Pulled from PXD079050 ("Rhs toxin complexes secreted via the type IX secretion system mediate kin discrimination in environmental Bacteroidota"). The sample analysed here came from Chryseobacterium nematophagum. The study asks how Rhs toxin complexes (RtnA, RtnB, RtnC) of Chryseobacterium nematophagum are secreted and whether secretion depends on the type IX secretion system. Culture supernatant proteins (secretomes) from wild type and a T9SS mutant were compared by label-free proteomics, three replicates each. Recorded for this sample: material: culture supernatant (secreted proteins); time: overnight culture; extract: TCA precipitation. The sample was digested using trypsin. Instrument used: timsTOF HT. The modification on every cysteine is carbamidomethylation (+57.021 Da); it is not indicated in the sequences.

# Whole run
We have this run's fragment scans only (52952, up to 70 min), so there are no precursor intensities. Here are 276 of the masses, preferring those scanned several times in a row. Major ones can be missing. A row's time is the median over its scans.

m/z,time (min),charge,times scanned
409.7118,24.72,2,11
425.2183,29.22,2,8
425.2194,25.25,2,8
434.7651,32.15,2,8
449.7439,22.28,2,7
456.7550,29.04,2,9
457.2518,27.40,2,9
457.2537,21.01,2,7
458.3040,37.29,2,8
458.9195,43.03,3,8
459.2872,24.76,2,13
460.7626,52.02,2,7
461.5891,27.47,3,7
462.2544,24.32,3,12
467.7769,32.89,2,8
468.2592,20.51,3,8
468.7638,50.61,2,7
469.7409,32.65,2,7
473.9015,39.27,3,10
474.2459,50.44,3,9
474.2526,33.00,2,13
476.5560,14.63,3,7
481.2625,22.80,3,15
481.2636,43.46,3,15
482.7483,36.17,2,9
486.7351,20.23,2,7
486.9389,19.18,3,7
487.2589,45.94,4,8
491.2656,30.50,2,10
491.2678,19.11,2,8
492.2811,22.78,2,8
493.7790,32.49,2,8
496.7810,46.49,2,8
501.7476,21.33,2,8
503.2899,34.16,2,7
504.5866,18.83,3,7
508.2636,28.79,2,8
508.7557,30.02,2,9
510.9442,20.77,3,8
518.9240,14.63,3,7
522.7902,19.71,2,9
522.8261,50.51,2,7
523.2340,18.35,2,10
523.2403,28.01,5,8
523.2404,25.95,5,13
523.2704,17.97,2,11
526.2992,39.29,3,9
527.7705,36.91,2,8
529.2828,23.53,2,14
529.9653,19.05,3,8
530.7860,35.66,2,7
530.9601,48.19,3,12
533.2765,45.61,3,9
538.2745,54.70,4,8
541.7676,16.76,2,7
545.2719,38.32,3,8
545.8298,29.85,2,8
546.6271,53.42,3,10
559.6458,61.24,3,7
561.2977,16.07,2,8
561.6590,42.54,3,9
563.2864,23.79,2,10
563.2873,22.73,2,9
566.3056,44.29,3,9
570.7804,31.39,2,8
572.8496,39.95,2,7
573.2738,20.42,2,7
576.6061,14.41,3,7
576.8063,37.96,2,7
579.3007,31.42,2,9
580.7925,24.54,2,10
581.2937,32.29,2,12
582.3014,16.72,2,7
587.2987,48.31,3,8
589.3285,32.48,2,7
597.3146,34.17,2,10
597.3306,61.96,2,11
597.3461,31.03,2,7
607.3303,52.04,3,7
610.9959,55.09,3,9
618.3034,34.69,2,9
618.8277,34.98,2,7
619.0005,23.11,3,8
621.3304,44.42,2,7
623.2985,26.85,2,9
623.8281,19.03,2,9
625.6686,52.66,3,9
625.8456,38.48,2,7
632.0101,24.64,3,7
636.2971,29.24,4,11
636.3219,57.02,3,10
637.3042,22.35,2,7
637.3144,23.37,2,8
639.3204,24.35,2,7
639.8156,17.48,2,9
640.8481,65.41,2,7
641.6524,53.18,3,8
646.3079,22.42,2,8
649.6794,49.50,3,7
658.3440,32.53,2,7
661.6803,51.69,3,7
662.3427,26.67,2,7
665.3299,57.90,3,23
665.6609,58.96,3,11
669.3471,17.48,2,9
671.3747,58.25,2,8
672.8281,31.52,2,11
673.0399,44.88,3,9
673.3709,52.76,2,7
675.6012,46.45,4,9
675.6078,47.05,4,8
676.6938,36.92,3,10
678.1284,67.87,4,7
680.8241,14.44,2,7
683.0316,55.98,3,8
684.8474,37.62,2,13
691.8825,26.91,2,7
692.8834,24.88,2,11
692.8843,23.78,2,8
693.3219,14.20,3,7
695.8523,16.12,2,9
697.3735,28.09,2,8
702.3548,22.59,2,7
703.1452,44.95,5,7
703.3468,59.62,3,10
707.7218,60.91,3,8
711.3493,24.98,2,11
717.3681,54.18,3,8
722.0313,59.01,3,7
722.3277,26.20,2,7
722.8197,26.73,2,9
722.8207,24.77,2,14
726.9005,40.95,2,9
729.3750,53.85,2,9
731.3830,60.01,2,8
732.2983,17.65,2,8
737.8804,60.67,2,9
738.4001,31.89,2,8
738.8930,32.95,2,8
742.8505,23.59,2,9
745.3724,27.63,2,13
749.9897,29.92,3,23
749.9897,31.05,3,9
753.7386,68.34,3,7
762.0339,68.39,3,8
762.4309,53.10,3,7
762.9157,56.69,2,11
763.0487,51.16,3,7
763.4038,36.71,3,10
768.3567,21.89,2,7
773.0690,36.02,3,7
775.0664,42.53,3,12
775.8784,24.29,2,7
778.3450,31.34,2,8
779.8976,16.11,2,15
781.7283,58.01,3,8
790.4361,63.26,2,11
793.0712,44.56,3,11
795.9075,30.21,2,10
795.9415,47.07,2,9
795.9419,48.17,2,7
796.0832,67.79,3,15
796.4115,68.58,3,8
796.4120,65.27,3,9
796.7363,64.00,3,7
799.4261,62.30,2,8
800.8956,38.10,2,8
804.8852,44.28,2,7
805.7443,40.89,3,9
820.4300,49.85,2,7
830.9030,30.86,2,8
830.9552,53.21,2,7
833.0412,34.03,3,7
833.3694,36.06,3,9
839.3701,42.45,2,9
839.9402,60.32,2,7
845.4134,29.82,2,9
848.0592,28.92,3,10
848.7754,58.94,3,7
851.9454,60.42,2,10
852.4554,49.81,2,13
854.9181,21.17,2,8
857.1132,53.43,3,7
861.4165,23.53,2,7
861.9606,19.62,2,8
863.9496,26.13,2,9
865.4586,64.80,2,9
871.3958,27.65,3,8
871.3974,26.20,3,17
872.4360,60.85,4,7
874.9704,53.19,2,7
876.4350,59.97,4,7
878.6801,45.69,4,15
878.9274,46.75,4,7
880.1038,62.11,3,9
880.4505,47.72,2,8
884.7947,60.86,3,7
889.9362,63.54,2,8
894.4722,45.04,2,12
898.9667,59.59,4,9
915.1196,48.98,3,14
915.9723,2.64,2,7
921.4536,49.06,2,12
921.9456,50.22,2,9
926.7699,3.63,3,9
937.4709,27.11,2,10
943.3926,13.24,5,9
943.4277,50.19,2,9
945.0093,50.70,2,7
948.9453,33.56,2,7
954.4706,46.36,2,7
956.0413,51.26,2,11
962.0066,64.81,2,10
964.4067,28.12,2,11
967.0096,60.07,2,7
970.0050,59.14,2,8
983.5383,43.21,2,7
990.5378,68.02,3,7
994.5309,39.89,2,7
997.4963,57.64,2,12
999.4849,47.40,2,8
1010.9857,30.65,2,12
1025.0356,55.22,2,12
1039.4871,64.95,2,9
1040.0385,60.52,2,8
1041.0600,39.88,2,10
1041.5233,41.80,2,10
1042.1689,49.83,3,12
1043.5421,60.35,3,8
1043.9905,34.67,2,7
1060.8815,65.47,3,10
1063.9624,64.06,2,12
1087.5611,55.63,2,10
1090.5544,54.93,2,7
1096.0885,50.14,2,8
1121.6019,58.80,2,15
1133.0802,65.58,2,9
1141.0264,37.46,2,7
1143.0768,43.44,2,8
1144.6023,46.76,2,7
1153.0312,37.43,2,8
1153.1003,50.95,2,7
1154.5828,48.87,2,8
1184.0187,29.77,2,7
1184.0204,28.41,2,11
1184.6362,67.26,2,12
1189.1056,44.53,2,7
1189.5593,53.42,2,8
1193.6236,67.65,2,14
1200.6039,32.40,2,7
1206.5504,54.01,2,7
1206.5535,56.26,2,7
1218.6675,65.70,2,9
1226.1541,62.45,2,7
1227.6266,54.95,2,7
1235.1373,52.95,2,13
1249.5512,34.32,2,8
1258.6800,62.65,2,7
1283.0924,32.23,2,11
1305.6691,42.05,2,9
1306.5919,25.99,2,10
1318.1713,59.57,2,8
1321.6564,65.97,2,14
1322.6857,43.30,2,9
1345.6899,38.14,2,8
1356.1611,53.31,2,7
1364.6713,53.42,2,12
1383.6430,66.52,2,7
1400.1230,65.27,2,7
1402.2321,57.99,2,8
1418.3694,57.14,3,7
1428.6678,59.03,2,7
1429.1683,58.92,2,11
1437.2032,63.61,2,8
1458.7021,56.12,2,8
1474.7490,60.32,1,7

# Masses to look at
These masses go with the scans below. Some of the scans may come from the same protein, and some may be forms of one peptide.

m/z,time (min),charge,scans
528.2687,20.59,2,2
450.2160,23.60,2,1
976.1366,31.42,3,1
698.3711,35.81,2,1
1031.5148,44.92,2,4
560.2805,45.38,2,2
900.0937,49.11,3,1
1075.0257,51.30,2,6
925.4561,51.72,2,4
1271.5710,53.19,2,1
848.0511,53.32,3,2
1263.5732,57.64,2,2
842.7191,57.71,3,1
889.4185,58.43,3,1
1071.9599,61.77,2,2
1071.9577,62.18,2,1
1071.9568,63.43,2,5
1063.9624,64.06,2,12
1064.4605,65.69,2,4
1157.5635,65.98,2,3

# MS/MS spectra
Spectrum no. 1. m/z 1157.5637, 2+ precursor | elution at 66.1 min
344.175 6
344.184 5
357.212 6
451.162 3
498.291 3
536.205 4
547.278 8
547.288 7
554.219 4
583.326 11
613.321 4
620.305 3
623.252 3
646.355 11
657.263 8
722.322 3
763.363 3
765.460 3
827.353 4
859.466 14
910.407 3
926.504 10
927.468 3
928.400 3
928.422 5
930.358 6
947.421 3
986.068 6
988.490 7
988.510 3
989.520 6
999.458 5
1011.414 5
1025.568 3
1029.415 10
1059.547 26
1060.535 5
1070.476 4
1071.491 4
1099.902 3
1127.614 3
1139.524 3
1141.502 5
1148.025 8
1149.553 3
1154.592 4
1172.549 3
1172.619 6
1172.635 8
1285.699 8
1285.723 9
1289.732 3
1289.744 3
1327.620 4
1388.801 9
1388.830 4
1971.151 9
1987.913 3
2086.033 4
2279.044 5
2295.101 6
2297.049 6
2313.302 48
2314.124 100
Candidate sequences:
* SSDTYNDFVLLAENVVNNTAK: 90%
Protein: VWA domain-containing protein (D1632_14930, A0A3M7LA16)
Labelled peaks:
547.288  y5
646.355  y6
859.466  y8
988.510  y9
1059.547  y10
1172.619  y11
1285.723  y12
554.219  b5
930.358  b8
1029.415  b9
536.205  b5-H2O
1011.414  b9-H2O
2314.124  prec

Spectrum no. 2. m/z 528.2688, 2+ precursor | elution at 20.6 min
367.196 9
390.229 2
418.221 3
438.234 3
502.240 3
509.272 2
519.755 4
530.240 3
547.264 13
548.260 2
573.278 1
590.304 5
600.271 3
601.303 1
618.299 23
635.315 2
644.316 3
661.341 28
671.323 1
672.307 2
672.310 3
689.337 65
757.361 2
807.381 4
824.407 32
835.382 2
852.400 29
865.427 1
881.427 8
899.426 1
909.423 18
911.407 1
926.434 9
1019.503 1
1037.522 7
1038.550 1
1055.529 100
Candidate sequences:
* RNFEAAYGK: 99%
Protein: Uncharacterized protein (D1632_08645, A0A3M7LDV1)
Labelled peaks:
367.196  y3
438.234  y4
509.272  y5
899.426  y8
418.221  b3
547.264  b4
618.299  b5
689.337  b6
852.400  b7
909.423  b8
530.240  b4-NH3
671.323  b6-H2O
672.310  b6-NH3
390.229  a3
590.304  a5
661.341  a6
824.407  a7
881.427  a8
519.755  prec-NH3^2
1055.529  prec

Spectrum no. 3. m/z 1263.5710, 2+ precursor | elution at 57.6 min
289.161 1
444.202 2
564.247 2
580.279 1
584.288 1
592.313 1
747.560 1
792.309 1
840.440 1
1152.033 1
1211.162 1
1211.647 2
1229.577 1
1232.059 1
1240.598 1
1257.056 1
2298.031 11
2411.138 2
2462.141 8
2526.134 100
Candidate sequences:
* DIPFFGFTDEQMEEYM[Oxidation]KLNR: 85%
* anything else: 15%
Protein: Uncharacterized protein (D1632_08645, A0A3M7LDV1)
Labelled peaks:
289.161  y2
840.440  y6
1229.577  y9
2298.031  y18
2411.138  y19
2526.134  prec

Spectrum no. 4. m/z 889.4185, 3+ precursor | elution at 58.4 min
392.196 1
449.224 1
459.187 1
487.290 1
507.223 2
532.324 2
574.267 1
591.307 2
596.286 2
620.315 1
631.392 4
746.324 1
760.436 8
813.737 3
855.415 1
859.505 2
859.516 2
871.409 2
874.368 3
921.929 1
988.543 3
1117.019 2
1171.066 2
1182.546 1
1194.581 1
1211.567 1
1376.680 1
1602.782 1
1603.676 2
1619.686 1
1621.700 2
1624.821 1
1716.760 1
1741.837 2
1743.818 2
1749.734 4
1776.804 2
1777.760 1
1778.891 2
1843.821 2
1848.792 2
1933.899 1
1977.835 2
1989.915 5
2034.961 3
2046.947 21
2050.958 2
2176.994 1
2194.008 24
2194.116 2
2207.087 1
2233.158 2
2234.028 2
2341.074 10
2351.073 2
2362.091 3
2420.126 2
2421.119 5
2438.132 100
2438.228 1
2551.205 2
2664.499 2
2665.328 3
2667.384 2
Candidate sequences:
* DIPFFGFTDEQMEEYMKLNRR: 90%
Protein: Uncharacterized protein (D1632_08645, A0A3M7LDV1)
Labelled peaks:
871.409  y13^2
921.929  y14^2
1989.915  y15
2046.947  y16
2194.008  y17
2341.074  y18
2438.132  y19
2551.205  y20
620.315  b5
2176.994  y17-NH3
2420.126  y19-H2O
2421.119  y19-NH3
392.196  int(PFF)
596.286  int(PFFGF)

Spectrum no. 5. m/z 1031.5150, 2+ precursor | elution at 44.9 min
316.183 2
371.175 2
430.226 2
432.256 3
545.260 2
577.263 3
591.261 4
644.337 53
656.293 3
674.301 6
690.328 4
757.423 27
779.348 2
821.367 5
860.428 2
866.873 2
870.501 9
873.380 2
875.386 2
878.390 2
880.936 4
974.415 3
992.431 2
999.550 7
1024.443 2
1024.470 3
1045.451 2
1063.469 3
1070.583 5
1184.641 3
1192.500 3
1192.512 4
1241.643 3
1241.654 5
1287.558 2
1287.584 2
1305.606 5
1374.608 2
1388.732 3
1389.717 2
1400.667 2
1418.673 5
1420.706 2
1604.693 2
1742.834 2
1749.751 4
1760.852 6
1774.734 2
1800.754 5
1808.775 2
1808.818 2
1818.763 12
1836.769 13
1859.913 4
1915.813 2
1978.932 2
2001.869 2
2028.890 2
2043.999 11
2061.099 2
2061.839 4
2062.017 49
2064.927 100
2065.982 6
Candidate sequences:
* TTVQDEFGNAEILPDGTVR: 99%
Protein: DUF3575 domain-containing protein (D1632_06655, A0A3M7LAU5)
Labelled peaks:
432.256  y4
644.337  y6
757.423  y7
870.501  y8
999.550  y9
1070.583  y10
1184.641  y11
1241.654  y12
1388.732  y13
1760.852  y16
880.936  y16^2
1859.913  y17
430.226  b4
545.260  b5
674.301  b6
821.367  b7
878.390  b8
992.431  b9
1063.469  b10
1192.512  b11
1305.606  b12
1418.673  b13
1742.834  y16-H2O
656.293  b6-H2O
974.415  b9-H2O
1045.451  b10-H2O
1287.584  b12-H2O
1400.667  b13-H2O
2062.017  prec

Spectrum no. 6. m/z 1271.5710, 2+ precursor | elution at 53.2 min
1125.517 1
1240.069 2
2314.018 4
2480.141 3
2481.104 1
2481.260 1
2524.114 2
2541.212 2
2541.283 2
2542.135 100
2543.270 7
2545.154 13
Candidate sequences:
* DIPFFGFTDEQM[Oxidation]EEYM[Oxidation]KLNR: 60%
* anything else: 40%
Protein: Uncharacterized protein (D1632_08645, A0A3M7LDV1), if the peptide is right
Labelled peaks:
2314.018  y18
2542.135  prec

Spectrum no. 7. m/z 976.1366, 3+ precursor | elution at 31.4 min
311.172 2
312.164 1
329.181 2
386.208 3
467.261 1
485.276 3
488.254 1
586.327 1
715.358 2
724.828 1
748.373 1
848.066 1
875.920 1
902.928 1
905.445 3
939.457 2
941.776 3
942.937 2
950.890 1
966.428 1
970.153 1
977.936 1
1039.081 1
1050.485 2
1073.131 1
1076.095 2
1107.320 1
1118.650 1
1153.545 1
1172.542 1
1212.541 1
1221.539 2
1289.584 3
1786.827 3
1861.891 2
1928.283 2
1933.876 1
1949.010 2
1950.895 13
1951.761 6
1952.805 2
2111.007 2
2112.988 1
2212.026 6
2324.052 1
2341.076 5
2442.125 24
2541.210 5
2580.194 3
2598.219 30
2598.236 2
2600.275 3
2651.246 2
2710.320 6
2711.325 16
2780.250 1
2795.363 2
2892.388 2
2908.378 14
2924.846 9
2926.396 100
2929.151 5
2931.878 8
Candidate sequences:
* NTIGVTETNLGIHEGTPEEGEKNTEEK: 90%
Protein: VWA domain-containing protein (D1632_14930, A0A3M7LA16)
Labelled peaks:
748.373  y6
1289.584  y11
2111.007  y19
2212.026  y20
2341.076  y21
2442.125  y22
2541.210  y23
2598.219  y24
2711.325  y25
329.181  b3
386.208  b4
485.276  b5
586.327  b6
715.358  b7
2651.246  b25
2780.250  b26
2324.052  y21-NH3
1212.541  y22-H2O^2
2580.194  y24-H2O
2795.363  y26-NH3
311.172  b3-H2O
467.261  b5-H2O
2926.396  prec

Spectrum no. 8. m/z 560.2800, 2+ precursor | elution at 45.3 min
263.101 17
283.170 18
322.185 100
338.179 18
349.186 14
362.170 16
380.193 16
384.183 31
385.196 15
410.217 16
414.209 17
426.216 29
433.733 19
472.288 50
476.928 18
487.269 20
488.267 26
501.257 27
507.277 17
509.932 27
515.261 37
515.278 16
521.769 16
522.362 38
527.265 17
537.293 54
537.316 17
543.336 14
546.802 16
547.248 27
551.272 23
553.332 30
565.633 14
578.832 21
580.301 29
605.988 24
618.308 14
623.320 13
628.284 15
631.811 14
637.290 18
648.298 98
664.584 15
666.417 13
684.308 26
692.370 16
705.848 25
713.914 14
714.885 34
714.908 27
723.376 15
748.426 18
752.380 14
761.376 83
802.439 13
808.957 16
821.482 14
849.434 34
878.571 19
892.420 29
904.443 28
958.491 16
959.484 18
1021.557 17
Candidate sequences:
* GGLMLTYHLN[Deamidated]: 98%
Protein: DUF3575 domain-containing protein (D1632_06655, A0A3M7LAU5)
Labelled peaks:
384.183  y3
547.248  y4
648.298  y5
761.376  y6
892.420  y7
551.272  prec-H2O^2

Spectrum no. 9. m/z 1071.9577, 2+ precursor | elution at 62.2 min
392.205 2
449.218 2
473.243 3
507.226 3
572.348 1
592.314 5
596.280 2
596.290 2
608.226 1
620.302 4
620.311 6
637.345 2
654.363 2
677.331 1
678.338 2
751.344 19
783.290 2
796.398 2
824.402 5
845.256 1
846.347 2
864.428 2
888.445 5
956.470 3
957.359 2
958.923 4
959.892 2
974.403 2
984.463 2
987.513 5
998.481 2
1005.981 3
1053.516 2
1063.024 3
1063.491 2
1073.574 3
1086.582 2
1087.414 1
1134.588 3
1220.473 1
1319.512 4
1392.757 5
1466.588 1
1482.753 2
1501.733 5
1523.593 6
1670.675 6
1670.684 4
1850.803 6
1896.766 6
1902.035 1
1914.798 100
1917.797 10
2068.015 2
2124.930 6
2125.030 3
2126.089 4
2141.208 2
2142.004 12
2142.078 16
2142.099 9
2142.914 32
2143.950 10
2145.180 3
Compared with scan 4, this peptide measures about 523.33 Da lighter. The peaks in common include that scan's b5. Shifted by that mass: that scan's y15 to 1466.588 (y11 here), y16 to 1523.593 (y12 here), y17 to 1670.675 (y13 here), y19 to 1914.798 (y15 here).
Candidate sequences:
* DIPFFGFTDEQM[Oxidation]EEYMK: 50%
* DIPFFGFTDEQMEEYM[Oxidation]K: 35%
Positional isomers that this scan does not fully resolve.
Protein: Uncharacterized protein (D1632_08645, A0A3M7LDV1)
Labelled peaks, taking the likeliest candidate:
846.347  y6
974.403  y7
1319.512  y10
1466.588  y11
1523.593  y12
1670.675  y13
1914.798  y15
473.243  b4
620.311  b5
677.331  b6
824.402  b7
957.359  y7-NH3
1850.803  y15-CH4SO
1896.766  y15-H2O
592.314  a5
2142.914  prec
449.218  int(PFFG)
596.290  int(PFFGF)

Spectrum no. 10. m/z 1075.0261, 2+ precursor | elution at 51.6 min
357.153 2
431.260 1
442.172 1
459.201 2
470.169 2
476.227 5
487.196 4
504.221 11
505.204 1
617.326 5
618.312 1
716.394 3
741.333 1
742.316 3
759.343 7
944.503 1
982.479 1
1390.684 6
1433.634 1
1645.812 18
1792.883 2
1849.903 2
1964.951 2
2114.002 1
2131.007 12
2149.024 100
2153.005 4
Candidate sequences:
* NANGFPGTPFSDEVVGELNGK: 90%
Protein: Uncharacterized protein (D1632_08645, A0A3M7LDV1)
Labelled peaks:
431.260  y4
617.326  y6
716.394  y7
944.503  y9
1390.684  y13
1645.812  y16
1792.883  y17
1849.903  y18
982.479  y19^2
357.153  b4
504.221  b5
759.343  b8
1433.634  b14
487.196  b5-NH3
741.333  b8-H2O
742.316  b8-NH3
476.227  a5
2149.024  prec

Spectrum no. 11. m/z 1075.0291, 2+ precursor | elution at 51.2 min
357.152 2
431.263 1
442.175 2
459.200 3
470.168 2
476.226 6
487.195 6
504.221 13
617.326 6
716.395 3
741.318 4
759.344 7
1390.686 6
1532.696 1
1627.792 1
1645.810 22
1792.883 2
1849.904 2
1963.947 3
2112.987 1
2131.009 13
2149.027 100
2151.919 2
The same precursor as scan 10 and at about the same time. Recurring here: scan 10's b8, y4, y6, y7, y13, y16, y17 and y18.
Candidate sequences:
* NANGFPGTPFSDEVVGELNGK: 90%
Protein: Uncharacterized protein (D1632_08645, A0A3M7LDV1)
Labelled peaks:
431.263  y4
617.326  y6
716.395  y7
1390.686  y13
1645.810  y16
1792.883  y17
1849.904  y18
1963.947  y19
357.152  b4
504.221  b5
759.344  b8
1532.696  b15
1627.792  y16-H2O
487.195  b5-NH3
476.226  a5
2149.027  prec

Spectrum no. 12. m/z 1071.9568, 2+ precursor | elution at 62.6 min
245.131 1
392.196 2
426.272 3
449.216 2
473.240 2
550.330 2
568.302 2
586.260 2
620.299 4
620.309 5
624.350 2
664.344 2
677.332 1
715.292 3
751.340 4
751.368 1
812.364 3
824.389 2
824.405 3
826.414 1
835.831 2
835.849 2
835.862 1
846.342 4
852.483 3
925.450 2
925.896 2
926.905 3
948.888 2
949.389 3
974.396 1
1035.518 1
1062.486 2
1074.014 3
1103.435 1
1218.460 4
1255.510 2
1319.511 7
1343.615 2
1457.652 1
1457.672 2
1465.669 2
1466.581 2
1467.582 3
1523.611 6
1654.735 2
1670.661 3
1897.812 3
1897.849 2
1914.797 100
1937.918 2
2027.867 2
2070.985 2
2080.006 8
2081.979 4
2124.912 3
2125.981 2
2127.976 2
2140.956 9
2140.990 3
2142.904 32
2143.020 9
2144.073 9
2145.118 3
Relative to scan 3, the neutral mass is about 383.23 Da lighter. Moved by the same mass: scan 3's y9 to 846.342 (y6 here), y18 to 1914.797 (y15 here), y19 to 2027.867 (y16 here).
Candidate sequences:
* DIPFFGFTDEQMEEYM[Oxidation]K: 98%
Protein: Uncharacterized protein (D1632_08645, A0A3M7LDV1)
Labelled peaks:
586.260  y4
715.292  y5
846.342  y6
974.396  y7
1103.435  y8
1218.460  y9
1319.511  y10
1466.581  y11
1523.611  y12
1670.661  y13
835.831  y13^2
1914.797  y15
2027.867  y16
473.240  b4
620.309  b5
677.332  b6
824.405  b7
925.450  b8
1255.510  y10-CH4SO
948.888  y15-H2O^2
949.389  y15-NH3^2
2142.904  prec
245.131  int(PF)
392.196  int(PFF)
449.216  int(PFFG)

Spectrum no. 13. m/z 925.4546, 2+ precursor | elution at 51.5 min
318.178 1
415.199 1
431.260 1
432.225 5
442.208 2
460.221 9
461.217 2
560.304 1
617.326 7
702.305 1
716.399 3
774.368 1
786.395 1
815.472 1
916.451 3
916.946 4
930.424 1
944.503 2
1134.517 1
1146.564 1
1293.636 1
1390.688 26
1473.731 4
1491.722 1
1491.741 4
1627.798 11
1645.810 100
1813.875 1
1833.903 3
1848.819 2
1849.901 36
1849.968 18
Against scan 10, this peptide measures about 299.14 Da lighter. Shared peaks include that scan's y4, y6, y7, y9, y13 and y16.
Candidate sequences:
* GFPGTPFSDEVVGELNGK: 99%
Protein: Uncharacterized protein (D1632_08645, A0A3M7LDV1)
Labelled peaks:
318.178  y3
431.260  y4
560.304  y5
617.326  y6
716.399  y7
815.472  y8
944.503  y9
1146.564  y11
1293.636  y12
1390.688  y13
1491.741  y14
1645.810  y16
460.221  b5
1134.517  b11
1473.731  y14-H2O
1627.798  y16-H2O
442.208  b5-H2O
432.225  a5
916.451  prec-H2O^2
916.946  prec-NH3^2
1849.901  prec

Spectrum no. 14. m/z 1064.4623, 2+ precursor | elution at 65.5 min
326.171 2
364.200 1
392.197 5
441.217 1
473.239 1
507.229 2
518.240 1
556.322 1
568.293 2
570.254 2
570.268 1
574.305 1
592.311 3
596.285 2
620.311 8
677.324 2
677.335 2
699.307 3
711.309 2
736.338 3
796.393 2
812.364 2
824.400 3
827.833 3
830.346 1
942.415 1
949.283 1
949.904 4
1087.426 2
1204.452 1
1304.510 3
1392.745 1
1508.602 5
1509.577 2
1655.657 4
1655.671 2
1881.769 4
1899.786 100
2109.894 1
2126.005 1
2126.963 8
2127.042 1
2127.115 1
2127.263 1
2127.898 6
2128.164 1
Against scan 12, this peptide measures about 14.99 Da lighter. Recurring here: that scan's b4, b5, b6 and b7. Shifted by that mass: scan 12's y10 to 1304.510, y12 to 1508.602, y13 to 1655.657, y15 to 1899.786.
Candidate sequences:
* DIPFFGFTDEQ[Deamidated]MEEYMK: 90%
Protein: Uncharacterized protein (D1632_08645, A0A3M7LDV1)
Labelled peaks:
441.217  y3
570.254  y4
699.307  y5
830.346  y6
1304.510  y10
1508.602  y12
1655.657  y13
1899.786  y15
326.171  b3
473.239  b4
620.311  b5
677.324  b6
824.400  b7
1881.769  y15-H2O
592.311  a5
2127.898  prec
392.197  int(PFF)
596.285  int(PFFGF)

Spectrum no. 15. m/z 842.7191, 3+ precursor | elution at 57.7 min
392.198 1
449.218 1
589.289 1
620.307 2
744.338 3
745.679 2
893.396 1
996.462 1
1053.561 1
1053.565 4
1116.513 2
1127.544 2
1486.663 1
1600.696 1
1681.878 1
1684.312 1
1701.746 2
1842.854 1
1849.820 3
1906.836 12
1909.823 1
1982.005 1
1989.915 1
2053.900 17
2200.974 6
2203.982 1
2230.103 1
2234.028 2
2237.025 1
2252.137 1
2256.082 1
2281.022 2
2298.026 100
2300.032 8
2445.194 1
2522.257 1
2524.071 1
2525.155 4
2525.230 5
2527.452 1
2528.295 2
Candidate sequences:
* DIPFFGFTDEQM[Oxidation]EEYMKLNR: 45%
* DIPFFGFTDEQMEEYM[Oxidation]KLNR: 40%
Positional isomers that this scan does not fully resolve.
Protein: Uncharacterized protein (D1632_08645, A0A3M7LDV1)
Labelled peaks, taking the likeliest candidate:
1486.663  y11
1849.820  y14
1906.836  y15
2053.900  y16
2200.974  y17
2298.026  y18
620.307  b5
1989.915  y16-CH4SO
2234.028  y18-CH4SO
2281.022  y18-NH3
392.198  int(PFF)
449.218  int(PFFG)

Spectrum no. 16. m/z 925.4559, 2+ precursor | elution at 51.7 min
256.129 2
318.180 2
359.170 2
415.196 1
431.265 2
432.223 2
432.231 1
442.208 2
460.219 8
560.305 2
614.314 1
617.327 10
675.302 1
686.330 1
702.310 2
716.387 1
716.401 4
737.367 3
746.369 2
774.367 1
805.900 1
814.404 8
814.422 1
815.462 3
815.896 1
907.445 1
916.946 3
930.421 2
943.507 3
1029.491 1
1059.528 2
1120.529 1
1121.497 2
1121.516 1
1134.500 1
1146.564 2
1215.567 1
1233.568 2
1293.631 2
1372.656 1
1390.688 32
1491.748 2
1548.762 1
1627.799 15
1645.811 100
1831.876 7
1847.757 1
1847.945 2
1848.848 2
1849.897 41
Same precursor as scan 13 and at about the same time. Shared peaks include that scan's y6, y7, y8, y11, y12, y13, y14 and y16.
Candidate sequences:
* GFPGTPFSDEVVGELNGK: 99%
Protein: Uncharacterized protein (D1632_08645, A0A3M7LDV1)
Labelled peaks:
318.180  y3
431.265  y4
560.305  y5
617.327  y6
716.387  y7
815.462  y8
1059.528  y10
1146.564  y11
1293.631  y12
1390.688  y13
1491.748  y14
746.369  y14^2
1548.762  y15
1645.811  y16
359.170  b4
460.219  b5
1134.500  b11
1233.568  b12
1372.656  y13-H2O
737.367  y14-H2O^2
1627.799  y16-H2O
814.404  y16-H2O^2
442.208  b5-H2O
686.330  b7-H2O
1215.567  b12-H2O
432.223  a5
916.946  prec-NH3^2
1849.897  prec
256.129  int(PGT)
675.302  int(PFSDEV)

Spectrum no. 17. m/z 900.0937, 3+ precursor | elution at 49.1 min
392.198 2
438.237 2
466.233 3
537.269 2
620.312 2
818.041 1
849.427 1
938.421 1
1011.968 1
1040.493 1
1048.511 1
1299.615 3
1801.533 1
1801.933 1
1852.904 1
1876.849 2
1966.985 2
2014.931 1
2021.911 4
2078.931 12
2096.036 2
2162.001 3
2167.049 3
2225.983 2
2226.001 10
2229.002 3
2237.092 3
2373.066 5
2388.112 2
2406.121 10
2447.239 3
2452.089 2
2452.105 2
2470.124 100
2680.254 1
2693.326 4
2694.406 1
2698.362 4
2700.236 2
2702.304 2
Compared with scan 4, the neutral mass is about 32.03 Da heavier. Recurring here: that scan's b5. Shifted by that mass: that scan's y15 to 2021.911, y16 to 2078.931, y17 to 2226.001, y18 to 2373.066, y19 to 2470.124.
Candidate sequences:
* DIPFFGFTDEQM[Oxidation]EEYM[Oxidation]KLNRR: 90%
Protein: Uncharacterized protein (D1632_08645, A0A3M7LDV1)
Labelled peaks:
2021.911  y15
2078.931  y16
2226.001  y17
2373.066  y18
2470.124  y19
620.312  b5
2014.931  y16-CH4SO
2162.001  y17-CH4SO
2406.121  y19-CH4SO
2452.105  y19-H2O
392.198  int(PFF)

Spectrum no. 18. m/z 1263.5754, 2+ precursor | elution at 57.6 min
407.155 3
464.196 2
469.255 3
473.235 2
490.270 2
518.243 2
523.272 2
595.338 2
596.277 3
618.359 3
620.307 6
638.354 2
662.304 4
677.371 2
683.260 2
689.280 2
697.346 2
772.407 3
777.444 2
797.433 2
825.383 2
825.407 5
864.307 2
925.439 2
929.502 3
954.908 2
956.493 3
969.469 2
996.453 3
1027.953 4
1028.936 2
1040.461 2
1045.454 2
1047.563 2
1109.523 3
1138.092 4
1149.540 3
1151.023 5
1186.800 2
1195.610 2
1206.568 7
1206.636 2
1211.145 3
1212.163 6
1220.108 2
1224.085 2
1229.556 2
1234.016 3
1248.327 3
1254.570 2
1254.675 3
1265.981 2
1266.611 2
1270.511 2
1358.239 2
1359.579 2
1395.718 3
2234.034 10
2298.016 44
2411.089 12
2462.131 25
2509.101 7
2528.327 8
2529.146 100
The same precursor as scan 3 and at about the same time. Shared peaks include scan 3's y9, y18 and y19.
Candidate sequences:
* DIPFFGFTDEQMEEYM[Oxidation]KLNR: 90%
Protein: Uncharacterized protein (D1632_08645, A0A3M7LDV1)
Labelled peaks:
677.371  y5
969.469  y7
1229.556  y9
2298.016  y18
2411.089  y19
473.235  b4
620.307  b5
925.439  b8
1040.461  b9
1254.570  prec-H2O^2

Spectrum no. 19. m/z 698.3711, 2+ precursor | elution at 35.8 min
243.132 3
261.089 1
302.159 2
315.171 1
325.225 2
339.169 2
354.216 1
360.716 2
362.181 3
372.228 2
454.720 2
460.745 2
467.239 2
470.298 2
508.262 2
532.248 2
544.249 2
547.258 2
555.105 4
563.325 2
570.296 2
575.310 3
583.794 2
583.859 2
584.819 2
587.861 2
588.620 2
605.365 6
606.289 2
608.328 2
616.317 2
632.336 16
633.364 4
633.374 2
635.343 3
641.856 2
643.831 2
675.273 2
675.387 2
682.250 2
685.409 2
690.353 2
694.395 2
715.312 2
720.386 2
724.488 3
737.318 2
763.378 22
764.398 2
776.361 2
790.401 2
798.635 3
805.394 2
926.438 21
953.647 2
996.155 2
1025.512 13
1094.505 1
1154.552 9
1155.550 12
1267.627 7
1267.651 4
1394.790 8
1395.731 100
Candidate sequences:
* KLEVYMGTLEGR: 99%
Protein: DUF3575 domain-containing protein (D1632_06655, A0A3M7LAU5)
Labelled peaks:
575.310  y5
632.336  y6
763.378  y7
926.438  y8
1025.512  y9
1154.552  y10
1267.627  y11
470.298  b4
633.364  b5
764.398  b6
454.720  y8-H2O^2
605.365  a5
1395.731  prec
1155.550  y10+i

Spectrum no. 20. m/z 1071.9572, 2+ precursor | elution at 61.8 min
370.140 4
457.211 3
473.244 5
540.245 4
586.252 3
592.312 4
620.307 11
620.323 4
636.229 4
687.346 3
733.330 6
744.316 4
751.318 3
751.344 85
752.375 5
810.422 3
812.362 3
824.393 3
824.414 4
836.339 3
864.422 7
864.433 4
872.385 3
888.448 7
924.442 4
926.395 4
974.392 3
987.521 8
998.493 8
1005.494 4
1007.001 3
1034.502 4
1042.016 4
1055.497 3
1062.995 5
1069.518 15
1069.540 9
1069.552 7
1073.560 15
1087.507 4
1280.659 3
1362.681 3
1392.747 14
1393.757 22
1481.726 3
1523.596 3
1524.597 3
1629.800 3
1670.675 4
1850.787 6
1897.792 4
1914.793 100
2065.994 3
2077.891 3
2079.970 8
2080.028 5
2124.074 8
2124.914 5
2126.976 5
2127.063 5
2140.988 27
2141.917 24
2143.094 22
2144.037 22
The same precursor as scan 12. The peaks in common include scan 12's b4, b5, b7, y4, y7, y12, y13 and y15.
Candidate sequences:
* DIPFFGFTDEQMEEYM[Oxidation]K: 90%
Protein: Uncharacterized protein (D1632_08645, A0A3M7LDV1)
Labelled peaks:
457.211  y3
586.252  y4
974.392  y7
1523.596  y12
1670.675  y13
1914.793  y15
473.244  b4
620.307  b5
824.393  b7
1850.787  y15-CH4SO
592.312  a5
1524.597  y12+i

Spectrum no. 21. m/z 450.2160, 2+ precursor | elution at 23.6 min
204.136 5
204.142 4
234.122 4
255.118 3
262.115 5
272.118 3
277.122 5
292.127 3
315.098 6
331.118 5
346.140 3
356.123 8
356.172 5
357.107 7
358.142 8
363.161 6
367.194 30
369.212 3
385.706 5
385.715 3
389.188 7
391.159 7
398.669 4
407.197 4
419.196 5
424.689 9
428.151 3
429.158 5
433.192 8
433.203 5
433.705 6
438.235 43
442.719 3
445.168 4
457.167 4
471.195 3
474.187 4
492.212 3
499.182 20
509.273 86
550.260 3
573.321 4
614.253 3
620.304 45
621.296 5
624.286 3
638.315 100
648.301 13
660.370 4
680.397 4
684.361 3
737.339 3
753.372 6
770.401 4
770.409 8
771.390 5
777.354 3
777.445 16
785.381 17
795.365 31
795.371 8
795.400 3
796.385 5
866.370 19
Against scan 2, the neutral mass is about 156.11 Da lighter. Recurring here: that scan's y3, y4 and y5. Shifted by that mass: scan 2's b3 to 262.115 (b2 here), b4 to 391.159 (b3 here).
Candidate sequences:
* NFEAAYGK: 99%
Protein: Uncharacterized protein (D1632_08645, A0A3M7LDV1)
Labelled peaks:
204.136  y2
367.194  y3
438.235  y4
509.273  y5
638.315  y6
785.381  y7
262.115  b2
391.159  b3
620.304  y6-H2O
621.296  y6-NH3
445.168  b4-NH3
234.122  a2
363.161  a3
292.127  int(AYG)

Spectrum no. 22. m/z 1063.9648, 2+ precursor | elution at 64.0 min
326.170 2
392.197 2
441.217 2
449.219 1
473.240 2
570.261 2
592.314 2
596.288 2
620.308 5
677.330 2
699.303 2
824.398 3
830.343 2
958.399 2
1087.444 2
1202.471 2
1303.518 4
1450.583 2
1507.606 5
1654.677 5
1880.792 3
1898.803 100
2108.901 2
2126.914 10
Relative to scan 14, the neutral mass is about 0.99 Da lighter. Recurring here: that scan's b4, b5, b6, b7, y3, y4, y5 and y6. Shifted by that mass: that scan's y10 to 1303.518, y12 to 1507.606, y13 to 1654.677, y15 to 1898.803.
Candidate sequences:
* DIPFFGFTDEQMEEYMK: 99%
Protein: Uncharacterized protein (D1632_08645, A0A3M7LDV1)
Labelled peaks:
441.217  y3
570.261  y4
699.303  y5
830.343  y6
958.399  y7
1087.444  y8
1202.471  y9
1303.518  y10
1450.583  y11
1507.606  y12
1654.677  y13
1898.803  y15
326.170  b3
473.240  b4
620.308  b5
677.330  b6
824.398  b7
1880.792  y15-H2O
592.314  a5
2126.914  prec
392.197  int(PFF)
449.219  int(PFFG)
596.288  int(PFFGF)

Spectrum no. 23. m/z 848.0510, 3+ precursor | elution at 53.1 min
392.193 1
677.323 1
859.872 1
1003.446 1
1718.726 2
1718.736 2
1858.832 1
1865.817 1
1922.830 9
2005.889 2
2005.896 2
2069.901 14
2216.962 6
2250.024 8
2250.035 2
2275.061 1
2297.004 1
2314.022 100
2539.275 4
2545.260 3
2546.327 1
Compared with scan 17, this peptide measures about 156.13 Da lighter. Shifted by that mass: scan 17's y15 to 1865.817 (y14 here), y16 to 1922.830 (y15 here), y17 to 2069.901 (y16 here), y18 to 2216.962 (y17 here), y19 to 2314.022 (y18 here).
Candidate sequences:
* DIPFFGFTDEQM[Oxidation]EEYM[Oxidation]KLNR: 90%
Protein: Uncharacterized protein (D1632_08645, A0A3M7LDV1)
Labelled peaks:
1718.736  y13
859.872  y13^2
1865.817  y14
1922.830  y15
2069.901  y16
2216.962  y17
2314.022  y18
677.323  b6
1858.832  y15-CH4SO
2005.896  y16-CH4SO
2250.024  y18-CH4SO
2297.004  y18-NH3

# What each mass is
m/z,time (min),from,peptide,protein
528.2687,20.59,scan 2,RNFEAAYGK,Uncharacterized protein (A0A3M7LDV1)
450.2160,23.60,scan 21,NFEAAYGK,Uncharacterized protein (A0A3M7LDV1)
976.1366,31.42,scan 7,NTIGVTETNLGIHEGTPEEGEKNTEEK,VWA domain-containing protein (A0A3M7LA16)
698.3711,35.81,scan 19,KLEVYMGTLEGR,DUF3575 domain-containing protein (A0A3M7LAU5)
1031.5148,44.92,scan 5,TTVQDEFGNAEILPDGTVR,DUF3575 domain-containing protein (A0A3M7LAU5)
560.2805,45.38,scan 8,GGLMLTYHLN[Deamidated],DUF3575 domain-containing protein (A0A3M7LAU5)
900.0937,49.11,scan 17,DIPFFGFTDEQM[Oxidation]EEYM[Oxidation]KLNRR,Uncharacterized protein (A0A3M7LDV1)
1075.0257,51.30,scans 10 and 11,NANGFPGTPFSDEVVGELNGK,Uncharacterized protein (A0A3M7LDV1)
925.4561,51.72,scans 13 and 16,GFPGTPFSDEVVGELNGK,Uncharacterized protein (A0A3M7LDV1)
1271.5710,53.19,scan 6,DIPFFGFTDEQM[Oxidation]EEYM[Oxidation]KLNR (uncertain),"Uncharacterized protein (A0A3M7LDV1), if the peptide is right"
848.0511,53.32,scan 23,DIPFFGFTDEQM[Oxidation]EEYM[Oxidation]KLNR,Uncharacterized protein (A0A3M7LDV1)
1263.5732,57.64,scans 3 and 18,DIPFFGFTDEQMEEYM[Oxidation]KLNR,Uncharacterized protein (A0A3M7LDV1)
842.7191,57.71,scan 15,DIPFFGFTDEQM[Oxidation]EEYMKLNR (site uncertain),Uncharacterized protein (A0A3M7LDV1)
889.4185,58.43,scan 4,DIPFFGFTDEQMEEYMKLNRR,Uncharacterized protein (A0A3M7LDV1)
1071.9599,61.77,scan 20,DIPFFGFTDEQMEEYM[Oxidation]K,Uncharacterized protein (A0A3M7LDV1)
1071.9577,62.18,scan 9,DIPFFGFTDEQM[Oxidation]EEYMK (site uncertain),Uncharacterized protein (A0A3M7LDV1)
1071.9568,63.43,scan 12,DIPFFGFTDEQMEEYM[Oxidation]K,Uncharacterized protein (A0A3M7LDV1)
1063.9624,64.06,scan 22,DIPFFGFTDEQMEEYMK,Uncharacterized protein (A0A3M7LDV1)
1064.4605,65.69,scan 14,DIPFFGFTDEQ[Deamidated]MEEYMK,Uncharacterized protein (A0A3M7LDV1)
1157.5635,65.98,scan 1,SSDTYNDFVLLAENVVNNTAK,VWA domain-containing protein (A0A3M7LA16)

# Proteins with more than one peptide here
- Scans 1 and 7: 2 peptides of VWA domain-containing protein (D1632_14930, A0A3M7LA16). These scans cover residues 238-264 and 480-500 of its 800 residues.
- Scans 2, 3, 4, 9, 10, 11, 12, 13, 14, 15, 16, 17, 18, 20, 21, 22 and 23: 7 peptides of Uncharacterized protein (D1632_08645, A0A3M7LDV1). These scans cover residues 23-43 and 49-77 of its 77 residues. Scan 6 may belong here too.
- Scans 5, 8 and 19: 3 peptides of DUF3575 domain-containing protein (D1632_06655, A0A3M7LAU5). These scans cover residues 68-79, 111-129 and 199-208 of its 208 residues.